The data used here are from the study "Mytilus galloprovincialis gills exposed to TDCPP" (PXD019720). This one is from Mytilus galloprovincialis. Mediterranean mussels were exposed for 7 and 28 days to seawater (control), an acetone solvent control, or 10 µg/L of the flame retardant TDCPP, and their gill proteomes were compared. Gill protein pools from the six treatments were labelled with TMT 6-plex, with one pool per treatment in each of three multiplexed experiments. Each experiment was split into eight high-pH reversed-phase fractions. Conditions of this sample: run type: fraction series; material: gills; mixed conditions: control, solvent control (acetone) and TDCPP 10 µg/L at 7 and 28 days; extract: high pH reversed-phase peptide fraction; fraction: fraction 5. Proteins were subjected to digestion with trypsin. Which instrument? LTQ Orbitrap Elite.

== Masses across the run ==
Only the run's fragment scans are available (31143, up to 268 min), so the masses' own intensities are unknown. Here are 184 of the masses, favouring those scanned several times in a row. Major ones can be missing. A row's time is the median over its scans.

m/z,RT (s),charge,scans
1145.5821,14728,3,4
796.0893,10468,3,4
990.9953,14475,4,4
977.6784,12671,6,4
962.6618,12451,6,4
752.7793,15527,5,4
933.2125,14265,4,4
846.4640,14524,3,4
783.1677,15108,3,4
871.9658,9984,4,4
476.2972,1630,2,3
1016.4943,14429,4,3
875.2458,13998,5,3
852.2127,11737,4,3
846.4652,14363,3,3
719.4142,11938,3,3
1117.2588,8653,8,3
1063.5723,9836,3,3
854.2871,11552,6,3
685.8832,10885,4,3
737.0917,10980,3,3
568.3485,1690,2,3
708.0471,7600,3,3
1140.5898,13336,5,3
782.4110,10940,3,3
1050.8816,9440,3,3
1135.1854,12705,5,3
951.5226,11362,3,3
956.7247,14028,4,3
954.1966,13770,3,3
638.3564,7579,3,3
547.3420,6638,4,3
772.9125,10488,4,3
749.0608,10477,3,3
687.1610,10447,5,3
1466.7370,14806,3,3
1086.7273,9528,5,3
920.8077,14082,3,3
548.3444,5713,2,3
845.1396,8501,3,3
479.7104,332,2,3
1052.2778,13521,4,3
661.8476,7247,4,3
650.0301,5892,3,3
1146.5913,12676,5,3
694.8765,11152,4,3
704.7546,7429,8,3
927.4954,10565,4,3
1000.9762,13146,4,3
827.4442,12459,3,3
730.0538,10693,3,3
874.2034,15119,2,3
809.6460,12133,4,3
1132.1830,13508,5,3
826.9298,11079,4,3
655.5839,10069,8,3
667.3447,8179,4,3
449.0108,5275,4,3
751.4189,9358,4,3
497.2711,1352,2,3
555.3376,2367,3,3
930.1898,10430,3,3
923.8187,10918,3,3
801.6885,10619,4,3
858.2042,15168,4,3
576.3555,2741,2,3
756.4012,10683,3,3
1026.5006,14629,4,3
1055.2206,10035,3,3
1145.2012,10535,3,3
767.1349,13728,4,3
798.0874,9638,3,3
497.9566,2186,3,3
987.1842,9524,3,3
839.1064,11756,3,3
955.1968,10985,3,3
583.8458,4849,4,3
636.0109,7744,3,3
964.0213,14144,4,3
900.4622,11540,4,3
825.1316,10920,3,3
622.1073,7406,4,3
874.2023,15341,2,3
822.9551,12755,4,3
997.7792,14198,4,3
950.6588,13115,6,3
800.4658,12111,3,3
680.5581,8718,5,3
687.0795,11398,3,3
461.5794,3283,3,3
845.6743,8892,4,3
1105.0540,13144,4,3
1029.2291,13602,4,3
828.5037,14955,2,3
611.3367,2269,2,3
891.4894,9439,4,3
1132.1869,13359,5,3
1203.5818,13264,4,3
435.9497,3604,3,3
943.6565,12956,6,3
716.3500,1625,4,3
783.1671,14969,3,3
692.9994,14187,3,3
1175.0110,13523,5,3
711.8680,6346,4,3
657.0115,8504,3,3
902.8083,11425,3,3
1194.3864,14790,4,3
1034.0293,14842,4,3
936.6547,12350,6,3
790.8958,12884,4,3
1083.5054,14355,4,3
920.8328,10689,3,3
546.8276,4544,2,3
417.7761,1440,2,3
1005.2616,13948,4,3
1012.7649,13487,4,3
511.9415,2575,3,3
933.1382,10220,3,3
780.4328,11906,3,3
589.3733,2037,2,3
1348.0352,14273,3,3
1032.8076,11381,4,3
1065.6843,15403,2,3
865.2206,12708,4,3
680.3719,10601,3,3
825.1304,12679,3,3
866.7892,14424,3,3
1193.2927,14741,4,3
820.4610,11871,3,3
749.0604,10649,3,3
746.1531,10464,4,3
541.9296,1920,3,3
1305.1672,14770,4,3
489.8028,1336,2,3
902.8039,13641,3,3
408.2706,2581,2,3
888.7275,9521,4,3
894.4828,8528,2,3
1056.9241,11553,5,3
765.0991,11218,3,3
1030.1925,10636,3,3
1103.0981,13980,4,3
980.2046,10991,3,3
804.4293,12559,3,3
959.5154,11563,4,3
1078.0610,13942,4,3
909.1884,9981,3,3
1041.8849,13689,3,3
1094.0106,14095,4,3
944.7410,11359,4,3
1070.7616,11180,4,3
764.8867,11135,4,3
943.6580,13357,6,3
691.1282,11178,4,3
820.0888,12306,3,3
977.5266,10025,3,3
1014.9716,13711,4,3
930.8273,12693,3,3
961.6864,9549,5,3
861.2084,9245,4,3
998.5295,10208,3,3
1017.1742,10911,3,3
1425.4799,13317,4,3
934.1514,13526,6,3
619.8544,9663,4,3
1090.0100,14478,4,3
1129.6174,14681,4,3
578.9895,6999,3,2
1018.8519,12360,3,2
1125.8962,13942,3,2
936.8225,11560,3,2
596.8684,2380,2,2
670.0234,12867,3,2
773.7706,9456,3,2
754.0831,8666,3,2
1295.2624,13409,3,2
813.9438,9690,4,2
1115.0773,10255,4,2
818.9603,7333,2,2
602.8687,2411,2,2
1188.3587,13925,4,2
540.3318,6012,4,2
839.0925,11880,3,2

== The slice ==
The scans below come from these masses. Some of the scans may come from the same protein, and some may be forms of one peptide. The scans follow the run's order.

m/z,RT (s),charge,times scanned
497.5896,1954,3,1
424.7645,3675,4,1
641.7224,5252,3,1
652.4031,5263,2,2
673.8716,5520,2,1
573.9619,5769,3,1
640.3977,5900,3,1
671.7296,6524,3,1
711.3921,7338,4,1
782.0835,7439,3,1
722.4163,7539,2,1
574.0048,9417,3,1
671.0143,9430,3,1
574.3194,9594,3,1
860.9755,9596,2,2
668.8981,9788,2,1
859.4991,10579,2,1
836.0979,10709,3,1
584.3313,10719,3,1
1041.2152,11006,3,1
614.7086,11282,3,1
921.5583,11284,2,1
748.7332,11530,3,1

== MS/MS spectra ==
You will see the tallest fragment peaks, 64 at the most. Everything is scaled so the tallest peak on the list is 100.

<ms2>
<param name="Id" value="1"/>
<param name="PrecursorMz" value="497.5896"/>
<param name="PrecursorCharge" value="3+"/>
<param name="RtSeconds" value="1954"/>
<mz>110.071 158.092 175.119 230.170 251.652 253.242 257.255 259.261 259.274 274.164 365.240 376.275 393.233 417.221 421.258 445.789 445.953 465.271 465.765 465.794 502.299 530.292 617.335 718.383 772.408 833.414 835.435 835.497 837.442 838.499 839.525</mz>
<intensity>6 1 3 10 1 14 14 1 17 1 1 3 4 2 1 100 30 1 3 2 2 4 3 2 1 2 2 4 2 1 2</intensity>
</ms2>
Peak labels: 175.119 -> y1, 417.221 -> y3, 617.335 -> y5, 718.383 -> y6, 833.414 -> y7, 393.233 -> b1, 530.292 -> b2, 158.092 -> y1-NH3, 365.240 -> a1, 502.299 -> a2, 110.071 -> Imm-H, 230.170 -> tag ion
Peptide: (tmt)-YHQDTSIQNR - good
From: VWFA domain-containing protein (MGAL_10B018317, A0A8B6DFP5)

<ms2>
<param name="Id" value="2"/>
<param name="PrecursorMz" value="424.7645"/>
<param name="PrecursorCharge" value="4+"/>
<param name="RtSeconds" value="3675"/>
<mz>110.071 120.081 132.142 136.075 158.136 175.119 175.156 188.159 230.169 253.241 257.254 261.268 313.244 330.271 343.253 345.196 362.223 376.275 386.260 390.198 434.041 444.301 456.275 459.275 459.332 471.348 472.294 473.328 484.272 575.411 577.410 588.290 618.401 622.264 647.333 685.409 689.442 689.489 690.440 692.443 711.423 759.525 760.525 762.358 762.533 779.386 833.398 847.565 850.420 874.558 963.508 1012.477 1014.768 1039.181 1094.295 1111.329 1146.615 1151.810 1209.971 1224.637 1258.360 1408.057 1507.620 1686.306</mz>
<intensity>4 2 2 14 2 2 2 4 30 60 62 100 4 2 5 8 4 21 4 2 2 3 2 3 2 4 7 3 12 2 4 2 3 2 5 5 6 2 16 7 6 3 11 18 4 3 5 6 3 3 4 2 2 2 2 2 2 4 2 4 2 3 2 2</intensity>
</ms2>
Peak labels: 376.275 -> y1, 459.332 -> y4^2, 345.196 -> b1, 779.386 -> b4, 390.198 -> b4^2, 850.420 -> b5, 963.508 -> b6, 484.272 -> b2-NH3, 647.333 -> b3-NH3, 762.358 -> b4-NH3, 833.398 -> b5-NH3, 136.075 -> Imm-Y, 230.169 -> tag ion
Peptide: (tmt)-DRYDAIK(tmt)K(tmt) - firm
From: Aubergine (MGAL_10B073040, A0A8B6G8F3)

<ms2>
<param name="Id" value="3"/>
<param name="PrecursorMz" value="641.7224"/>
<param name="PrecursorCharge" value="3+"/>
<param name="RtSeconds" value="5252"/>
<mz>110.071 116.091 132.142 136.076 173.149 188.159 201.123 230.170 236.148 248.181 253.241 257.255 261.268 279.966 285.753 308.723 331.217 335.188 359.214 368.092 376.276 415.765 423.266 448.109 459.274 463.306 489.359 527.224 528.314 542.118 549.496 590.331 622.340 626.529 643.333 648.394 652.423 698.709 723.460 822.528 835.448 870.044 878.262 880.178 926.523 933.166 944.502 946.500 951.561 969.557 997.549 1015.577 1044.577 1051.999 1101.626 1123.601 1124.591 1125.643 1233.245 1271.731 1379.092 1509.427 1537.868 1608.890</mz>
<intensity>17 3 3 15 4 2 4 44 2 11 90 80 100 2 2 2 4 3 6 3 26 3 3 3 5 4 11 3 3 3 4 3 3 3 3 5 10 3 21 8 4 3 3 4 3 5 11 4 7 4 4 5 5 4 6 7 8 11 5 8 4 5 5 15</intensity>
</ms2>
Peak labels: 376.276 -> y1, 489.359 -> y2, 652.423 -> y3, 723.460 -> y4, 822.528 -> y5, 951.561 -> y6, 359.214 -> b1, 1101.626 -> b5, 1271.731 -> b7, 331.217 -> a1, 136.076 -> Imm-Y, 230.170 -> tag ion
Peptide: (tmt)-EK(tmt)QQEVAYLK(tmt) - firm
From: Outer dense fiber protein 2 (MGAL_10B014479, A0A8B6FSY5)

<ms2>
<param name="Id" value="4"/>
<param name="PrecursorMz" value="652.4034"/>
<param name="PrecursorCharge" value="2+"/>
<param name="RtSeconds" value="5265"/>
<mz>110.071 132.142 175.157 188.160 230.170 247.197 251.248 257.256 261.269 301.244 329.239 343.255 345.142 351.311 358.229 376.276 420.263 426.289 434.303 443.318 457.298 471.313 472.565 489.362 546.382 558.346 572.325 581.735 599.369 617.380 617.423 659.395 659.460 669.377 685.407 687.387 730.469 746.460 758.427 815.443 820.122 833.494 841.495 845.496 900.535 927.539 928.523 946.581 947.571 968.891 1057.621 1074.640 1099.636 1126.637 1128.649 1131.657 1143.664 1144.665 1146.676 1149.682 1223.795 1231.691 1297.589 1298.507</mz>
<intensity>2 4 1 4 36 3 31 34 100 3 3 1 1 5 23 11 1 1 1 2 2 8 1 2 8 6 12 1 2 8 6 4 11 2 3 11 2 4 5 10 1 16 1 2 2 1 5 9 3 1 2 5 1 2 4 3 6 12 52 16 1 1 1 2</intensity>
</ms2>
Peak labels: 376.276 -> y1, 489.362 -> y2, 546.382 -> y3, 617.423 -> y4, 746.460 -> y5, 833.494 -> y6, 946.581 -> y7, 358.229 -> b1, 471.313 -> b2, 558.346 -> b3, 687.387 -> b4, 758.427 -> b5, 815.443 -> b6, 928.523 -> b7, 669.377 -> b4-H2O, 443.318 -> a2, 659.395 -> a4, 900.535 -> a7, 345.142 -> internal-SEAG, 230.170 -> tag ion
Peptide: (tmt)-QISEAGLK(tmt) - firm
From: Heat shock 70kDa protein 4 (MGAL_10B001456, A0A8B6HQH7)

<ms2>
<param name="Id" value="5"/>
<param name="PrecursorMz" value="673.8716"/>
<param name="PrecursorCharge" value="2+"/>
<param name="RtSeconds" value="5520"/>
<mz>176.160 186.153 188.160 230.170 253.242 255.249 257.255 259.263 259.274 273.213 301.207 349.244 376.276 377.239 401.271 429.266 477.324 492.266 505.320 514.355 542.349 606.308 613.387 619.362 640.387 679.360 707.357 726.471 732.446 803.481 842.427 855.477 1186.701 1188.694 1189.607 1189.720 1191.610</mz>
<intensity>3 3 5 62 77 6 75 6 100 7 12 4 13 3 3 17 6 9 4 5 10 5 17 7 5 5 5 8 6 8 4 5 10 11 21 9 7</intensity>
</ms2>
Peak labels: 376.276 -> y1, 477.324 -> y2, 640.387 -> y3, 855.477 -> y5, 377.239 -> b1, 492.266 -> b2, 606.308 -> b3, 707.357 -> b4, 349.244 -> a1, 679.360 -> a4, 230.170 -> tag ion
Peptide: (tmt)-FDNTYTK(tmt) - good
From: Uncharacterized protein (MGAL_10B030467, A0A8B6CKW7)

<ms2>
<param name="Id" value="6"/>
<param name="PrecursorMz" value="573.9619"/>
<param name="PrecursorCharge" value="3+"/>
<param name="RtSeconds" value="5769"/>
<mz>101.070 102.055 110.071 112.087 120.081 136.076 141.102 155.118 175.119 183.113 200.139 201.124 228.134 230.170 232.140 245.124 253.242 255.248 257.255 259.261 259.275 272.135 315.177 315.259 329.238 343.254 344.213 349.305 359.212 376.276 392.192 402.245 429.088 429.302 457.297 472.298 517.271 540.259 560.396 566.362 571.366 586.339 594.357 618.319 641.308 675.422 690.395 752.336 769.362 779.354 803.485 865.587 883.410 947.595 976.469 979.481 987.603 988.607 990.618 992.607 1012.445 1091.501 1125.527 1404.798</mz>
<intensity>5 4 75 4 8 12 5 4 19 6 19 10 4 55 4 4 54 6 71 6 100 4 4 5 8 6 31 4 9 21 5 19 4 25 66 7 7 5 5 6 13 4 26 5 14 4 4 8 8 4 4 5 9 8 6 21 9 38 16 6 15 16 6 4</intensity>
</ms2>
Peak labels: 175.119 -> y1, 540.259 -> y4, 641.308 -> y5, 769.362 -> y6, 883.410 -> y7, 1012.445 -> y8, 1125.527 -> y9, 344.213 -> b1, 457.297 -> b2, 594.357 -> b3, 245.124 -> y2-NH3, 392.192 -> y3-NH3, 752.336 -> y6-NH3, 429.302 -> a2, 566.362 -> a3, 101.070 -> Imm-Q, 102.055 -> Imm-E, 110.071 -> Imm-H, 112.087 -> Imm-R-NH3, 120.081 -> Imm-F, 230.170 -> tag ion
Peptide: (tmt)-NIHLENQTMFSR at M+1 - good
From: Calpain-5 (MGAL_10B035565, A0A8B6C5I5)

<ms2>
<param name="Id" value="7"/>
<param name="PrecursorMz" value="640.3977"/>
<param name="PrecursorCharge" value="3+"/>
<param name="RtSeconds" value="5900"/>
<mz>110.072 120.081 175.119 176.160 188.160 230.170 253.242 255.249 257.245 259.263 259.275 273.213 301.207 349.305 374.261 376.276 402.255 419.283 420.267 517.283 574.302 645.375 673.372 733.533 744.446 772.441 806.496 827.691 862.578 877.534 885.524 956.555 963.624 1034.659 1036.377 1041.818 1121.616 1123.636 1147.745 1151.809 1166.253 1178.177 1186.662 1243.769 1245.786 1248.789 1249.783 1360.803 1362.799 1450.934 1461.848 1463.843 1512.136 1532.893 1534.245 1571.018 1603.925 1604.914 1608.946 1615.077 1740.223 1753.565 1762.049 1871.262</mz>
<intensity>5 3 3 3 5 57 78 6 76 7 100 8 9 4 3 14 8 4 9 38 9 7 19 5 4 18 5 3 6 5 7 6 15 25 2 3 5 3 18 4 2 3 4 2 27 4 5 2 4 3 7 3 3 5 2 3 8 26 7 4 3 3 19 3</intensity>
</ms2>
Peak labels: 376.276 -> y1, 733.533 -> y2, 862.578 -> y3, 963.624 -> y4, 1034.659 -> y5, 1147.745 -> y6, 301.207 -> b1, 402.255 -> b2, 517.283 -> b3, 574.302 -> b4, 673.372 -> b5, 772.441 -> b6, 885.524 -> b7, 956.555 -> b8, 1186.662 -> b10, 273.213 -> a1, 374.261 -> a2, 645.375 -> a5, 744.446 -> a6, 230.170 -> tag ion
Peptide: (tmt)-ATN(deam)GVVLATEK(tmt)K(tmt) - firm
From: Proteasome subunit alpha type-2 (MGAL_10B088787, A0A8B6EMV2)

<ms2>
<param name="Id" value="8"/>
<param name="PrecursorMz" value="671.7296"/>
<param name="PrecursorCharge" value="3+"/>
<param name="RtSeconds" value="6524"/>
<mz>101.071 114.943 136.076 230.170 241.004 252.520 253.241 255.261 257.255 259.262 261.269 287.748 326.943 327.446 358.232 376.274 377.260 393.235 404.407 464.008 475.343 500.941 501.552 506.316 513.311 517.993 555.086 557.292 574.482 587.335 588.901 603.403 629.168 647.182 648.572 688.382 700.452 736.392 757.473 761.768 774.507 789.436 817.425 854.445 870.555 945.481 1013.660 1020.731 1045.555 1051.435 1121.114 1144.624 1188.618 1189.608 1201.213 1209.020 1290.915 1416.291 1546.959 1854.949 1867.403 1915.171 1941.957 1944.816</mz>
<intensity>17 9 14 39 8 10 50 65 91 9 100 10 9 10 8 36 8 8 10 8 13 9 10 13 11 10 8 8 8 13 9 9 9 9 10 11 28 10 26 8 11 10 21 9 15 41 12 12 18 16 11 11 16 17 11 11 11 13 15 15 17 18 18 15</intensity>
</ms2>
Peak labels: 376.274 -> y1, 475.343 -> y2, 603.403 -> y3, 700.452 -> y4, 757.473 -> y5, 870.555 -> y6, 587.335 -> b3, 688.382 -> b4, 817.425 -> b5, 945.481 -> b6, 101.071 -> Imm-Q, 230.170 -> tag ion
Peptide: (tmt)-TQQTEQVVLGPQVK(tmt) - firm
From: Small subunit ribosomal protein S14e (MGAL_10B035440, A0A8B6EGQ2)

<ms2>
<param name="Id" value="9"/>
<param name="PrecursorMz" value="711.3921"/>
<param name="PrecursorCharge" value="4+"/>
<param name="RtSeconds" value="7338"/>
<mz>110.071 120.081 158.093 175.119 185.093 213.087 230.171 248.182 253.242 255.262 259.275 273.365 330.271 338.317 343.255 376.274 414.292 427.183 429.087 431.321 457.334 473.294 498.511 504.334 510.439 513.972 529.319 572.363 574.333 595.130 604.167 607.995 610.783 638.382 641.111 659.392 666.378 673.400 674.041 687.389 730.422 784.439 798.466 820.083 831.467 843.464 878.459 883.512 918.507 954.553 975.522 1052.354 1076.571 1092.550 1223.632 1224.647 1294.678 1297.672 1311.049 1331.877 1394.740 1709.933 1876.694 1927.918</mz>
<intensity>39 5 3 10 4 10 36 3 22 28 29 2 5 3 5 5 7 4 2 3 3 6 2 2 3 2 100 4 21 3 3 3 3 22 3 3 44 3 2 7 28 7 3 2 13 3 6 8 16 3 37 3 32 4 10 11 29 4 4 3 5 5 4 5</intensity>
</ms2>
Peak labels: 175.119 -> y1, 574.333 -> y5, 673.400 -> y6, 730.422 -> y7, 831.467 -> y8, 918.507 -> y9, 975.522 -> y10, 1076.571 -> y11, 1223.632 -> y12, 1294.678 -> y13, 343.255 -> b1, 414.292 -> b2, 529.319 -> b3, 666.378 -> b4, 878.459 -> b6, 1092.550 -> b8, 158.093 -> y1-NH3, 638.382 -> a4, 185.093 -> internal-PD-CO, 213.087 -> internal-PD, 427.183 -> internal-PDVD, 457.334 -> internal-K(tmt)V, 473.294 -> internal-DK(tmt), 572.363 -> internal-VDK(tmt), 687.389 -> internal-DVDK(tmt), 784.439 -> internal-PDVDK(tmt), 883.512 -> internal-PDVDK(tmt)V, 110.071 -> Imm-H, 120.081 -> Imm-F, 230.171 -> tag ion
Peptide: (tmt)-LADHPDVDK(tmt)VAFTGSTGVGQTLR - firm
From: Aldehyde dehydrogenase (NAD+) (MGAL_10B059249, A0A8B6EPI5)

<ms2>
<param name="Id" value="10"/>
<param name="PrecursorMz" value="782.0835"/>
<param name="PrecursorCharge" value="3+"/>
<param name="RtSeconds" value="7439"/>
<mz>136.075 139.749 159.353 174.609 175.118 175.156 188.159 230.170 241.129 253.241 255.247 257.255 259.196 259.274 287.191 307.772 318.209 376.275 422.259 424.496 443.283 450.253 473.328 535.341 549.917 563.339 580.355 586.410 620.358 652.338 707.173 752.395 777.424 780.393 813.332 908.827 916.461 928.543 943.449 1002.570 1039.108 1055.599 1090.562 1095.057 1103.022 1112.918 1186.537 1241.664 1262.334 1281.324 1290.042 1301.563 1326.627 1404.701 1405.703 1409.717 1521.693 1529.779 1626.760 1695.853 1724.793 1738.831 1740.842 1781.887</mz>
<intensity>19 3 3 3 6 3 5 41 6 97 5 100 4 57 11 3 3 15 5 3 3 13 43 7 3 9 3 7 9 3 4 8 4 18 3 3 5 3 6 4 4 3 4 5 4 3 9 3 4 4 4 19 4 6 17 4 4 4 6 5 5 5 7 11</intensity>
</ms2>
Peak labels: 376.275 -> y1, 473.328 -> y2, 586.410 -> y3, 1781.887 -> y13, 287.191 -> b1, 450.253 -> b2, 563.339 -> b3, 620.358 -> b4, 780.393 -> b5, 943.449 -> b6, 1186.537 -> b8, 1301.563 -> b9, 259.196 -> a1, 422.259 -> a2, 535.341 -> a3, 752.395 -> a5, 136.075 -> Imm-Y, 230.170 -> tag ion
Peptide: (tmt)-GYIGC(cam)YQDDSTRILPK(tmt) - firm
From: Uncharacterized protein (MGAL_10B087351, A0A8B6F008)

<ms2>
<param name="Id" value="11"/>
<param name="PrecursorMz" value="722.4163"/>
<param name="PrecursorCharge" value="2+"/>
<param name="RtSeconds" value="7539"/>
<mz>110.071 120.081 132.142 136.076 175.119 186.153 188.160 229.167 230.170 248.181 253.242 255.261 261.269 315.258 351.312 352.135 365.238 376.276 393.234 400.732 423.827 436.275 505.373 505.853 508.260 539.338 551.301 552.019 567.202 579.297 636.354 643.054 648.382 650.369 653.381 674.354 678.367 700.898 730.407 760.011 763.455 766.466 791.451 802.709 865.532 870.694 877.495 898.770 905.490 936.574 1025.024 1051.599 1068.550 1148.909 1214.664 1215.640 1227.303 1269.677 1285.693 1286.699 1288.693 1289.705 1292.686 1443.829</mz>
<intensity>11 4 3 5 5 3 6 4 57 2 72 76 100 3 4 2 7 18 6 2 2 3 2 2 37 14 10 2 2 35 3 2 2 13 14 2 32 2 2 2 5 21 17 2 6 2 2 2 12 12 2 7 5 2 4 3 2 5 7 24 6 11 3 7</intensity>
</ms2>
Peak labels: 376.276 -> y1, 539.338 -> y2, 653.381 -> y3, 766.466 -> y4, 865.532 -> y5, 936.574 -> y6, 1051.599 -> y7, 393.234 -> b1, 508.260 -> b2, 579.297 -> b3, 678.367 -> b4, 791.451 -> b5, 905.490 -> b6, 1068.550 -> b7, 636.354 -> y3-NH3, 365.238 -> a1, 551.301 -> a3, 650.369 -> a4, 763.455 -> a5, 877.495 -> a6, 1443.829 -> precursor, 136.076 -> Imm-Y, 230.170 -> tag ion
Peptide: (tmt)-YDAVLNYK(tmt) - firm
From: Aubergine (MGAL_10B073040, A0A8B6G8F3)

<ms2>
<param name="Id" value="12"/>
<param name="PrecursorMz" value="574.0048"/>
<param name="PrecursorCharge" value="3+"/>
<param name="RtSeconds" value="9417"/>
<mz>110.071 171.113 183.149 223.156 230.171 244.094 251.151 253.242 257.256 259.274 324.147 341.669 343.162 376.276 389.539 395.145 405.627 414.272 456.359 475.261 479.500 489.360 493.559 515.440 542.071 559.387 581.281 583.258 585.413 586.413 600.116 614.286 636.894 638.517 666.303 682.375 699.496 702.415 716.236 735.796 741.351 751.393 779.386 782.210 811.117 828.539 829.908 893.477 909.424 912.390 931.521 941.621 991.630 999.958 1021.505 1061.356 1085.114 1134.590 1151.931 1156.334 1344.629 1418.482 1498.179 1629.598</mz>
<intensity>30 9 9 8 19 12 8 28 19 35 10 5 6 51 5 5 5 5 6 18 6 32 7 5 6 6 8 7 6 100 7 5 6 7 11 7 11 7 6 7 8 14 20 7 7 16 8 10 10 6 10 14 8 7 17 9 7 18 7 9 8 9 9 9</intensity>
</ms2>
Peak labels: 376.276 -> y1, 489.360 -> y2, 586.413 -> y3, 699.496 -> y4, 828.539 -> y5, 941.621 -> y6, 171.113 -> b2, 779.386 -> b7, 1021.505 -> b9, 1134.590 -> b10, 751.393 -> a7, 244.094 -> internal-GGE, 343.162 -> internal-GGEV, 110.071 -> Imm-H, 230.171 -> tag ion
Peptide: LGGEVWHLEIPLK(tmt) - firm
From: Aubergine (MGAL_10B073040, A0A8B6G8F3)

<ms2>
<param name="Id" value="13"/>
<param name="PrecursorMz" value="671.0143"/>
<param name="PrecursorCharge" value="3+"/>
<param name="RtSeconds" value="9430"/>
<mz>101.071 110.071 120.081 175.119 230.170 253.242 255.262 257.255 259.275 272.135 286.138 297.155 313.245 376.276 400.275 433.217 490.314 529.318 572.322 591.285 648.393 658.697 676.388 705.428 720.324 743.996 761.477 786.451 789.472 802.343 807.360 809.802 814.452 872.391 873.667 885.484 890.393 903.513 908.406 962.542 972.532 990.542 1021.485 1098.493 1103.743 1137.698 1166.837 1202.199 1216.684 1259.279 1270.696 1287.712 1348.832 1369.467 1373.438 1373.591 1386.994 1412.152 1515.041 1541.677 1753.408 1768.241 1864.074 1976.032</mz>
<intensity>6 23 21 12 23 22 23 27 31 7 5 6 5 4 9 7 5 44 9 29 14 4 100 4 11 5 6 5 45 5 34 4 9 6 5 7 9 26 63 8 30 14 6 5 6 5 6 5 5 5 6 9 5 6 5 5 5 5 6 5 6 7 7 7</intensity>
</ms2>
Peak labels: 175.119 -> y1, 433.217 -> y4, 591.285 -> y6, 720.324 -> y7, 807.360 -> y8, 908.406 -> y9, 1021.485 -> y10, 400.275 -> b2, 529.318 -> b3, 676.388 -> b4, 789.472 -> b5, 903.513 -> b6, 990.542 -> b7, 272.135 -> y2-NH3, 890.393 -> y9-H2O, 972.532 -> b7-H2O, 648.393 -> a4, 761.477 -> a5, 120.081 -> Imm-F, 230.170 -> tag ion
Peptide: (tmt)-GIEFLNSITSEGTSGNR - firm
From: Calpain-5 (MGAL_10B035565, A0A8B6C5I5)

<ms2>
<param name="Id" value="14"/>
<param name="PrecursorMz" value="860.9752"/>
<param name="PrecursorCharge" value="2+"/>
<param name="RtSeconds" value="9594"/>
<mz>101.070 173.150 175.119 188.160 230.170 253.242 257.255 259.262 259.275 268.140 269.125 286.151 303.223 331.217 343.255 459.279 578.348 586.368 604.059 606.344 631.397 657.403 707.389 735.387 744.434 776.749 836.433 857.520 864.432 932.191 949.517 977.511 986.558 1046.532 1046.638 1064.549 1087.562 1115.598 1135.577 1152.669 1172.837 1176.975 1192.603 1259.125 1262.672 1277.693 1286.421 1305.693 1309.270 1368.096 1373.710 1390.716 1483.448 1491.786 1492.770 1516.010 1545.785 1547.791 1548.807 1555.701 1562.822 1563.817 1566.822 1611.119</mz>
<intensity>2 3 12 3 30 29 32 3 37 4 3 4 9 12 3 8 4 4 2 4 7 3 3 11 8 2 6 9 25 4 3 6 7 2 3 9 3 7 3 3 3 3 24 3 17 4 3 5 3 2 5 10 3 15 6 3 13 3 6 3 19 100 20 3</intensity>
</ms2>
Peak labels: 175.119 -> y1, 586.368 -> y5, 657.403 -> y6, 744.434 -> y7, 857.520 -> y8, 986.558 -> y9, 1115.598 -> y10, 1262.672 -> y11, 1390.716 -> y12, 331.217 -> b1, 459.279 -> b2, 606.344 -> b3, 735.387 -> b4, 864.432 -> b5, 977.511 -> b6, 1064.549 -> b7, 1135.577 -> b8, 1192.603 -> b9, 1305.693 -> b10, 286.151 -> y2-NH3, 1373.710 -> y12-NH3, 1046.532 -> b7-H2O, 303.223 -> a1, 578.348 -> a3, 707.389 -> a4, 836.433 -> a5, 949.517 -> a6, 1277.693 -> a10, 101.070 -> Imm-Q, 230.170 -> tag ion
Peptide: (tmt)-TQFEELSAGLLQR - firm
From: Heat shock 70kDa protein 4 (MGAL_10B001456, A0A8B6HQH7)

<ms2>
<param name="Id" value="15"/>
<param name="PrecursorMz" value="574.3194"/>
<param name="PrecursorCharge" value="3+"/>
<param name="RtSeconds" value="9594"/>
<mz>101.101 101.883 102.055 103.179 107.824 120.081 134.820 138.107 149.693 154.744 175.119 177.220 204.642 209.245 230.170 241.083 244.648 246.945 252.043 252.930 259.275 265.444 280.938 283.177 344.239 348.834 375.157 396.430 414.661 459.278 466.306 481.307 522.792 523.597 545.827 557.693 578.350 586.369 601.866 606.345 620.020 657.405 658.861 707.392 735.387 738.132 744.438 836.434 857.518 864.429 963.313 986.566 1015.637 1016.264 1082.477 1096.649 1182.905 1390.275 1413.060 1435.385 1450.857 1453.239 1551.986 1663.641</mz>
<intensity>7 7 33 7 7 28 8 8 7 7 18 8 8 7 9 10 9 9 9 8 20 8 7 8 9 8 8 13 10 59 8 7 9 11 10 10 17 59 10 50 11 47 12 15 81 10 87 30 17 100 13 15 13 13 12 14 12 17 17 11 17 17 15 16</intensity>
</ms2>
The same neutral mass as scan 14, at another charge and at about the same time. The peaks in common include that scan's b4, b5, y1, y5, y6, y7, y8 and y9.
Peak labels: 175.119 -> y1, 586.369 -> y5, 657.405 -> y6, 744.438 -> y7, 857.518 -> y8, 986.566 -> y9, 459.278 -> b2, 606.345 -> b3, 735.387 -> b4, 864.429 -> b5, 578.350 -> a3, 707.392 -> a4, 836.434 -> a5, 102.055 -> Imm-E, 120.081 -> Imm-F, 230.170 -> tag ion
Peptide: (tmt)-TQFEELSAGLLQR - firm
From: Heat shock 70kDa protein 4 (MGAL_10B001456, A0A8B6HQH7)

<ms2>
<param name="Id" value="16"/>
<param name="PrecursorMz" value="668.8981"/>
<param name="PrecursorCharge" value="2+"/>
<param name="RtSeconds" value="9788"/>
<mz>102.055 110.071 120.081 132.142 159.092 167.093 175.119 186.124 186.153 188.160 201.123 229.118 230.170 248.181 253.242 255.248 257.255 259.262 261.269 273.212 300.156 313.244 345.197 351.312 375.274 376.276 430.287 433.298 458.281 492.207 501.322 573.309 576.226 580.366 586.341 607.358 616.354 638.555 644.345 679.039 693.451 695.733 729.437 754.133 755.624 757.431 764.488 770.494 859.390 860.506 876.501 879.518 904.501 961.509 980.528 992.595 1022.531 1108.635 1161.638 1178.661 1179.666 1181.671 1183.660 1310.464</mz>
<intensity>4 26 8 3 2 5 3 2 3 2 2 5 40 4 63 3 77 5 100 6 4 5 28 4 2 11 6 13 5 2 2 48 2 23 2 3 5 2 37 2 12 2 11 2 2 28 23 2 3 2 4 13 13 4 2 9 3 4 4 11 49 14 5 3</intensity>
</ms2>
Peak labels: 376.276 -> y1, 433.298 -> y2, 580.366 -> y3, 693.451 -> y4, 764.488 -> y5, 879.518 -> y6, 992.595 -> y7, 345.197 -> b1, 458.281 -> b2, 573.309 -> b3, 644.345 -> b4, 757.431 -> b5, 904.501 -> b6, 430.287 -> a2, 616.354 -> a4, 729.437 -> a5, 876.501 -> a6, 300.156 -> internal-IDA, 120.081 -> Imm-F, 230.170 -> tag ion
Peptide: (tmt)-DIDALFGK(tmt) - firm
From: Tetratricopeptide repeat protein 21B (MGAL_10B001144, A0A8B6C4R0)

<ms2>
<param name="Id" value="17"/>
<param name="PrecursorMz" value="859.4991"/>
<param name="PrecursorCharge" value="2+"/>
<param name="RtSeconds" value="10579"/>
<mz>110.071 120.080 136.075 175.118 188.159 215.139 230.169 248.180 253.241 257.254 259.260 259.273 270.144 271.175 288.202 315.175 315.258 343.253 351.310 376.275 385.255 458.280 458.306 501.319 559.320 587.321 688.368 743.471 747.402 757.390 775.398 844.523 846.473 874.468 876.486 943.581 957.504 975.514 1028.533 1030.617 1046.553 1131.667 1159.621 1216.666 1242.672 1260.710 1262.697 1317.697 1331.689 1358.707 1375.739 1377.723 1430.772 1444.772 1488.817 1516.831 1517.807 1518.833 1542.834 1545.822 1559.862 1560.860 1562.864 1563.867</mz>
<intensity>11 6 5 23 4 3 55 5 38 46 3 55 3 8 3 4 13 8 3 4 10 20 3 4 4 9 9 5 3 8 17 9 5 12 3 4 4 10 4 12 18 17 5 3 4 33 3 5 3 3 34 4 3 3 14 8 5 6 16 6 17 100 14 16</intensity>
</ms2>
Peak labels: 175.118 -> y1, 288.202 -> y2, 458.306 -> y4, 743.471 -> y7, 844.523 -> y8, 943.581 -> y9, 1030.617 -> y10, 1131.667 -> y11, 1260.710 -> y12, 1375.739 -> y13, 343.253 -> b1, 458.280 -> b2, 587.321 -> b3, 688.368 -> b4, 775.398 -> b5, 874.468 -> b6, 975.514 -> b7, 1046.553 -> b8, 1159.621 -> b9, 1317.697 -> b11, 1430.772 -> b12, 271.175 -> y2-NH3, 1358.707 -> y13-NH3, 757.390 -> b5-H2O, 957.504 -> b7-H2O, 1028.533 -> b8-H2O, 1242.672 -> b10-H2O, 315.258 -> a1, 559.320 -> a3, 747.402 -> a5, 846.473 -> a6, 230.169 -> tag ion
Peptide: (tmt)-IDETSVTALTGIIR - firm
From: Tetratricopeptide repeat protein 21B (MGAL_10B001144, A0A8B6C4R0)

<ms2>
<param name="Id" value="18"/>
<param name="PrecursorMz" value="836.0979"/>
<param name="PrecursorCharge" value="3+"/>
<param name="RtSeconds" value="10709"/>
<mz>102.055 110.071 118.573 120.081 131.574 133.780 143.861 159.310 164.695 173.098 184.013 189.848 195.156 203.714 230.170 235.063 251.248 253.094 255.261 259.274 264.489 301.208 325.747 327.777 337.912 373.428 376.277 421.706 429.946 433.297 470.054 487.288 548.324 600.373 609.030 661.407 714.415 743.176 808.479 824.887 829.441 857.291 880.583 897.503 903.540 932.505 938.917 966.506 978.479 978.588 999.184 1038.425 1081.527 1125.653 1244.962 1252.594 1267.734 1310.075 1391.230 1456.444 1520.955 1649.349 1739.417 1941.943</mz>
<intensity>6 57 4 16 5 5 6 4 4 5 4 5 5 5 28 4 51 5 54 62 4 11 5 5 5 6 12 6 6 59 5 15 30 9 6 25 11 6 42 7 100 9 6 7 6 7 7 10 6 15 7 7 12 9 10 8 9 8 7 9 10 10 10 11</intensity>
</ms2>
Peak labels: 376.277 -> y1, 433.297 -> y2, 548.324 -> y3, 661.407 -> y4, 808.479 -> y5, 978.588 -> y7, 1125.653 -> y8, 301.208 -> b1, 487.288 -> b2, 600.373 -> b3, 714.415 -> b4, 829.441 -> b5, 966.506 -> b6, 1081.527 -> b7, 1252.594 -> b9, 1941.943 -> b15-NH3, 253.094 -> internal-DH, 102.055 -> Imm-E, 110.071 -> Imm-H, 120.081 -> Imm-F, 230.170 -> tag ion
Peptide: (tmt)-AWLNDHDNGEFGLFIDGK(tmt) - firm
From: Aldehyde dehydrogenase (NAD+) (MGAL_10B059249, A0A8B6EPI5)

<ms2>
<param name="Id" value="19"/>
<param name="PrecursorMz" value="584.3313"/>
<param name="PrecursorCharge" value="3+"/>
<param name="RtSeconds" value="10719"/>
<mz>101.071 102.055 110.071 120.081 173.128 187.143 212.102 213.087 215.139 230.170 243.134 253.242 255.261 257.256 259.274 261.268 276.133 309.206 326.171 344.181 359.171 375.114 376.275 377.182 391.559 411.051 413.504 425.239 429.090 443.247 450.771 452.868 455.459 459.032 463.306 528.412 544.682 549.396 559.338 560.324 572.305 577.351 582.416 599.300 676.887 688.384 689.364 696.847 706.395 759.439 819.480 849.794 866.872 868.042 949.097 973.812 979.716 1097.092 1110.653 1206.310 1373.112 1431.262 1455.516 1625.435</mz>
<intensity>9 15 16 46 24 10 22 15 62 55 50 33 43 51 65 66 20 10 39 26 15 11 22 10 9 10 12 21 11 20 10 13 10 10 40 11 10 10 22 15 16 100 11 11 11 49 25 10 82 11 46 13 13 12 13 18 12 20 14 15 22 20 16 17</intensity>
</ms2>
Peak labels: 376.275 -> y1, 463.306 -> y2, 577.351 -> y3, 706.395 -> y4, 819.480 -> y5, 243.134 -> b2, 344.181 -> b3, 443.247 -> b4, 559.338 -> y3-H2O, 560.324 -> y3-NH3, 688.384 -> y4-H2O, 689.364 -> y4-NH3, 326.171 -> b3-H2O, 425.239 -> b4-H2O, 572.305 -> b5-H2O, 215.139 -> a2, 276.133 -> internal-FQ, 359.171 -> internal-FQT-H2O, 377.182 -> internal-FQT, 101.071 -> Imm-Q, 102.055 -> Imm-E, 120.081 -> Imm-F, 230.170 -> tag ion
Peptide: IETVFQTLLENSK(tmt) - firm
From: Heat shock 70kDa protein 4 (MGAL_10B001456, A0A8B6HQH7)

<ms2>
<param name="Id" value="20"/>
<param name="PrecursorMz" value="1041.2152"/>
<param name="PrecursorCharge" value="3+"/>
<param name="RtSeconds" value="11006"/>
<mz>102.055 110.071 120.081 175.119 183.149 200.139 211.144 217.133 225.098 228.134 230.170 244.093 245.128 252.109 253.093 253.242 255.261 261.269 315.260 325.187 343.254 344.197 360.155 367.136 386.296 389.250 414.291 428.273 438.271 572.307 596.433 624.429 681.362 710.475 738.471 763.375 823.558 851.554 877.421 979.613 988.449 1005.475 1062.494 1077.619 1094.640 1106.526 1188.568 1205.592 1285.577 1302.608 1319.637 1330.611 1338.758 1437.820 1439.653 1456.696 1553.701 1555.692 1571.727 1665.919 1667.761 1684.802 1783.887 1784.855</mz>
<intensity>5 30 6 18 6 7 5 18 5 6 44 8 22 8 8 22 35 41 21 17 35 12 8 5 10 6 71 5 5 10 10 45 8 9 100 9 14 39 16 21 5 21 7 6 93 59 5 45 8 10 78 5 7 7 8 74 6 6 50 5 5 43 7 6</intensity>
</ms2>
Peak labels: 175.119 -> y1, 389.250 -> y3, 763.375 -> y6, 877.421 -> y7, 1005.475 -> y8, 1106.526 -> y9, 1205.592 -> y10, 1319.637 -> y11, 1456.696 -> y12, 1571.727 -> y13, 1684.802 -> y14, 1783.887 -> y15, 343.254 -> b1, 414.291 -> b2, 624.429 -> b4, 738.471 -> b5, 851.554 -> b6, 979.613 -> b7, 1094.640 -> b8, 1338.758 -> b10, 1437.820 -> b11, 988.449 -> y8-NH3, 1188.568 -> y10-NH3, 1302.608 -> y11-NH3, 1553.701 -> y13-H2O, 1077.619 -> b8-NH3, 315.260 -> a1, 386.296 -> a2, 596.433 -> a4, 710.475 -> a5, 823.558 -> a6, 183.149 -> internal-PI-CO, 200.139 -> internal-IN-CO, 211.144 -> internal-PI, 217.133 -> internal-PF-CO, 225.098 -> internal-DH-CO, 228.134 -> internal-IN, 244.093 -> internal-QD, 245.128 -> internal-PF, 252.109 -> internal-HN, 253.093 -> internal-DH, 325.187 -> internal-PIN, 344.197 -> internal-PFV, 360.155 -> internal-DPF, 367.136 -> internal-DHN, 438.271 -> internal-PINI, 572.307 -> internal-PFVLD, 102.055 -> Imm-E, 110.071 -> Imm-H, 120.081 -> Imm-F, 230.170 -> tag ion
Peptide: (tmt)-LAPINIQDPFVLDHNVTQNMNETIR - firm
From: Speckle targeted PIP5K1A-regulated poly(A) polymerase (MGAL_10B014408, A0A8B6EVB3)

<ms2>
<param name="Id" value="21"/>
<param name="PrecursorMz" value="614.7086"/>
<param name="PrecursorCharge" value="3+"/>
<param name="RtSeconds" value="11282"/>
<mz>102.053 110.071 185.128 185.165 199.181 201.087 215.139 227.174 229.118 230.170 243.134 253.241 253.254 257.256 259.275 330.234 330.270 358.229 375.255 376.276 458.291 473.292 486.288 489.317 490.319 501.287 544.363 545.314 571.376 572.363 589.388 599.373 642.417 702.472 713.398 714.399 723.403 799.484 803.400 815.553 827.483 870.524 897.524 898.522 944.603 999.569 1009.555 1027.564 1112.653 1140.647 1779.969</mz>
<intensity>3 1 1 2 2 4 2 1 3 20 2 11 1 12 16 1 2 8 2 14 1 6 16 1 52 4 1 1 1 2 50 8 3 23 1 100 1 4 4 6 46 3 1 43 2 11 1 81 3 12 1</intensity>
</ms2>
Peak labels: 376.276 -> y1, 490.319 -> y2, 589.388 -> y3, 702.472 -> y4, 815.553 -> y5, 944.603 -> y6, 358.229 -> b1, 486.288 -> b2, 599.373 -> b3, 714.399 -> b4, 827.483 -> b5, 898.522 -> b6, 1027.564 -> b7, 1140.647 -> b8, 473.292 -> y2-NH3, 572.363 -> y3-NH3, 1009.555 -> b7-H2O, 330.234 -> a1, 458.291 -> a2, 571.376 -> a3, 799.484 -> a5, 870.524 -> a6, 999.569 -> a7, 1112.653 -> a8, 185.128 -> internal-LA, 199.181 -> internal-LL-CO, 201.087 -> internal-AE, 215.139 -> internal-EL-CO, 227.174 -> internal-LL, 229.118 -> internal-LD, 243.134 -> internal-EL, 230.170 -> tag ion
Peptide: (tmt)-QQLDLAELLVNK(tmt) - firm
From: RING-type E3 ubiquitin transferase (MGAL_10B063918, A0A8B6CCB1)

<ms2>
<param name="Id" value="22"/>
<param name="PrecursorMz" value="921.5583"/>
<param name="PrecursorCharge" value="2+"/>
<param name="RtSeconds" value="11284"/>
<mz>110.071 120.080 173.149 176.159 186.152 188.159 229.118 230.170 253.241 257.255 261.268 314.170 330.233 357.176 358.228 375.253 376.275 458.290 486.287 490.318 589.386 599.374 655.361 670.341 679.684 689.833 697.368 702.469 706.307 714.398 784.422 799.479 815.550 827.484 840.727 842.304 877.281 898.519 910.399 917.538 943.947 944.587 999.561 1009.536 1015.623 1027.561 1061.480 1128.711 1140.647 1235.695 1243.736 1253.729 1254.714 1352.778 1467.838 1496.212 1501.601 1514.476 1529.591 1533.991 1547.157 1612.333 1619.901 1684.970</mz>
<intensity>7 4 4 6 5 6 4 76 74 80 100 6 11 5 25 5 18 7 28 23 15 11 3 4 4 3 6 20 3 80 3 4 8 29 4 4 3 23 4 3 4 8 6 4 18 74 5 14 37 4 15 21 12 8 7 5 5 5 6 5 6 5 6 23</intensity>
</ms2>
Same neutral mass as scan 21, at another charge and at about the same time. Recurring here: scan 21's b6, b7, b8, y1, y2, y3, y4 and y5.
Peak labels: 376.275 -> y1, 490.318 -> y2, 589.386 -> y3, 702.469 -> y4, 815.550 -> y5, 1128.711 -> y8, 1243.736 -> y9, 358.228 -> b1, 486.287 -> b2, 599.374 -> b3, 714.398 -> b4, 827.484 -> b5, 898.519 -> b6, 1027.561 -> b7, 1140.647 -> b8, 1253.729 -> b9, 697.368 -> b4-NH3, 330.233 -> a1, 458.290 -> a2, 999.561 -> a7, 229.118 -> internal-LD, 314.170 -> internal-LAE, 357.176 -> internal-QLD, 230.170 -> tag ion
Peptide: (tmt)-QQLDLAELLVNK(tmt) - firm
From: RING-type E3 ubiquitin transferase (MGAL_10B063918, A0A8B6CCB1)

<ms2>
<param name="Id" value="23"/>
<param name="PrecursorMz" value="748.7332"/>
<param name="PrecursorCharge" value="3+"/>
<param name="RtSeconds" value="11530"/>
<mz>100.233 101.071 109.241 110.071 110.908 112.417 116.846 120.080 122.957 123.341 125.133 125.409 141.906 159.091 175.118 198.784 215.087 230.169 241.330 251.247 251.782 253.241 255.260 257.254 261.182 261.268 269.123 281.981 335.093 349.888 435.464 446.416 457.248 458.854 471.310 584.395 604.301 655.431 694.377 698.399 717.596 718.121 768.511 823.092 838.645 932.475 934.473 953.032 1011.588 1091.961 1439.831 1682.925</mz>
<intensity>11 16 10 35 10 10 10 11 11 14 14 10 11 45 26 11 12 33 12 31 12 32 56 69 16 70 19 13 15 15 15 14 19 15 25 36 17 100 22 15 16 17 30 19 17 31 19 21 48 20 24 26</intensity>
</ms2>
Peak labels: 175.118 -> y1, 604.301 -> y5, 932.475 -> y8, 471.310 -> b2, 584.395 -> b3, 655.431 -> b4, 768.511 -> b5, 457.248 -> y4-H2O, 101.071 -> Imm-Q, 159.091 -> Imm-W, 230.169 -> tag ion
Peptide: (tmt)-LQLALQDWDQSIETAQR - firm
From: Tetratricopeptide repeat protein 21B (MGAL_10B001144, A0A8B6C4R0)

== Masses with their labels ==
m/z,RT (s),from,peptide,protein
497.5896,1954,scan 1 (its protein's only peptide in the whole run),(tmt)-YHQDTSIQNR,VWFA domain-containing protein (A0A8B6DFP5) (rests on one peptide)
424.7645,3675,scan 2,(tmt)-DRYDAIK(tmt)K(tmt),Aubergine (A0A8B6G8F3)
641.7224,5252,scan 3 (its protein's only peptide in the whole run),(tmt)-EK(tmt)QQEVAYLK(tmt),Outer dense fiber protein 2 (A0A8B6FSY5) (rests on one peptide)
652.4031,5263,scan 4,(tmt)-QISEAGLK(tmt),Heat shock 70kDa protein 4 (A0A8B6HQH7)
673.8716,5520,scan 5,(tmt)-FDNTYTK(tmt),Uncharacterized protein (A0A8B6CKW7)
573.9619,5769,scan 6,(tmt)-NIHLENQTMFSR at M+1,Calpain-5 (A0A8B6C5I5)
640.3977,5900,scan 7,(tmt)-ATN(deam)GVVLATEK(tmt)K(tmt),Proteasome subunit alpha type-2 (A0A8B6EMV2)
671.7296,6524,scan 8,(tmt)-TQQTEQVVLGPQVK(tmt),Small subunit ribosomal protein S14e (A0A8B6EGQ2)
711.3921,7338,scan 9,(tmt)-LADHPDVDK(tmt)VAFTGSTGVGQTLR,Aldehyde dehydrogenase (NAD+) (A0A8B6EPI5)
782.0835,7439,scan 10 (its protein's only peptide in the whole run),(tmt)-GYIGC(cam)YQDDSTRILPK(tmt),Uncharacterized protein (A0A8B6F008) (rests on one peptide)
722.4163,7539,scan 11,(tmt)-YDAVLNYK(tmt),Aubergine (A0A8B6G8F3)
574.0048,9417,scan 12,LGGEVWHLEIPLK(tmt),Aubergine (A0A8B6G8F3)
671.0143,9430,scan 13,(tmt)-GIEFLNSITSEGTSGNR,Calpain-5 (A0A8B6C5I5)
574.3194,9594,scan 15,(tmt)-TQFEELSAGLLQR,Heat shock 70kDa protein 4 (A0A8B6HQH7)
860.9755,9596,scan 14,(tmt)-TQFEELSAGLLQR,Heat shock 70kDa protein 4 (A0A8B6HQH7)
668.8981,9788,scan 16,(tmt)-DIDALFGK(tmt),Tetratricopeptide repeat protein 21B (A0A8B6C4R0)
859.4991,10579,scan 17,(tmt)-IDETSVTALTGIIR,Tetratricopeptide repeat protein 21B (A0A8B6C4R0)
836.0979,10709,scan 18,(tmt)-AWLNDHDNGEFGLFIDGK(tmt),Aldehyde dehydrogenase (NAD+) (A0A8B6EPI5)
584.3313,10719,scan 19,IETVFQTLLENSK(tmt),Heat shock 70kDa protein 4 (A0A8B6HQH7)
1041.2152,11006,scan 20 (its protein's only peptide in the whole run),(tmt)-LAPINIQDPFVLDHNVTQNMNETIR,Speckle targeted PIP5K1A-regulated poly(A) polymerase (A0A8B6EVB3) (rests on one peptide)
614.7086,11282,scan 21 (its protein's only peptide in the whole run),(tmt)-QQLDLAELLVNK(tmt),RING-type E3 ubiquitin transferase (A0A8B6CCB1) (rests on one peptide)
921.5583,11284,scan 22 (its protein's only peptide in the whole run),(tmt)-QQLDLAELLVNK(tmt),RING-type E3 ubiquitin transferase (A0A8B6CCB1) (rests on one peptide)
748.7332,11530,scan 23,(tmt)-LQLALQDWDQSIETAQR,Tetratricopeptide repeat protein 21B (A0A8B6C4R0)

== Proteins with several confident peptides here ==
- Scans 2, 11 and 12: 3 peptides of Aubergine (MGAL_10B073040, A0A8B6G8F3). These scans cover residues 475-482, 577-584 and 623-635 of its 931 residues.
- Scans 4, 14, 15 and 19: 3 peptides of Heat shock 70kDa protein 4 (MGAL_10B001456, A0A8B6HQH7). These scans cover residues 128-135 and 305-330 of its 652 residues.
- Scans 6 and 13: 2 peptides of Calpain-5 (MGAL_10B035565, A0A8B6C5I5). These scans cover residues 267-278 and 537-553 of its 1088 residues.
- Scans 9 and 18: 2 peptides of Aldehyde dehydrogenase (NAD+) (MGAL_10B059249, A0A8B6EPI5). These scans cover residues 34-51 and 242-264 of its 825 residues.
- Scans 16, 17 and 23: 3 peptides of Tetratricopeptide repeat protein 21B (MGAL_10B001144, A0A8B6C4R0). These scans cover residues 209-216, 253-269 and 385-398 of its 1203 residues.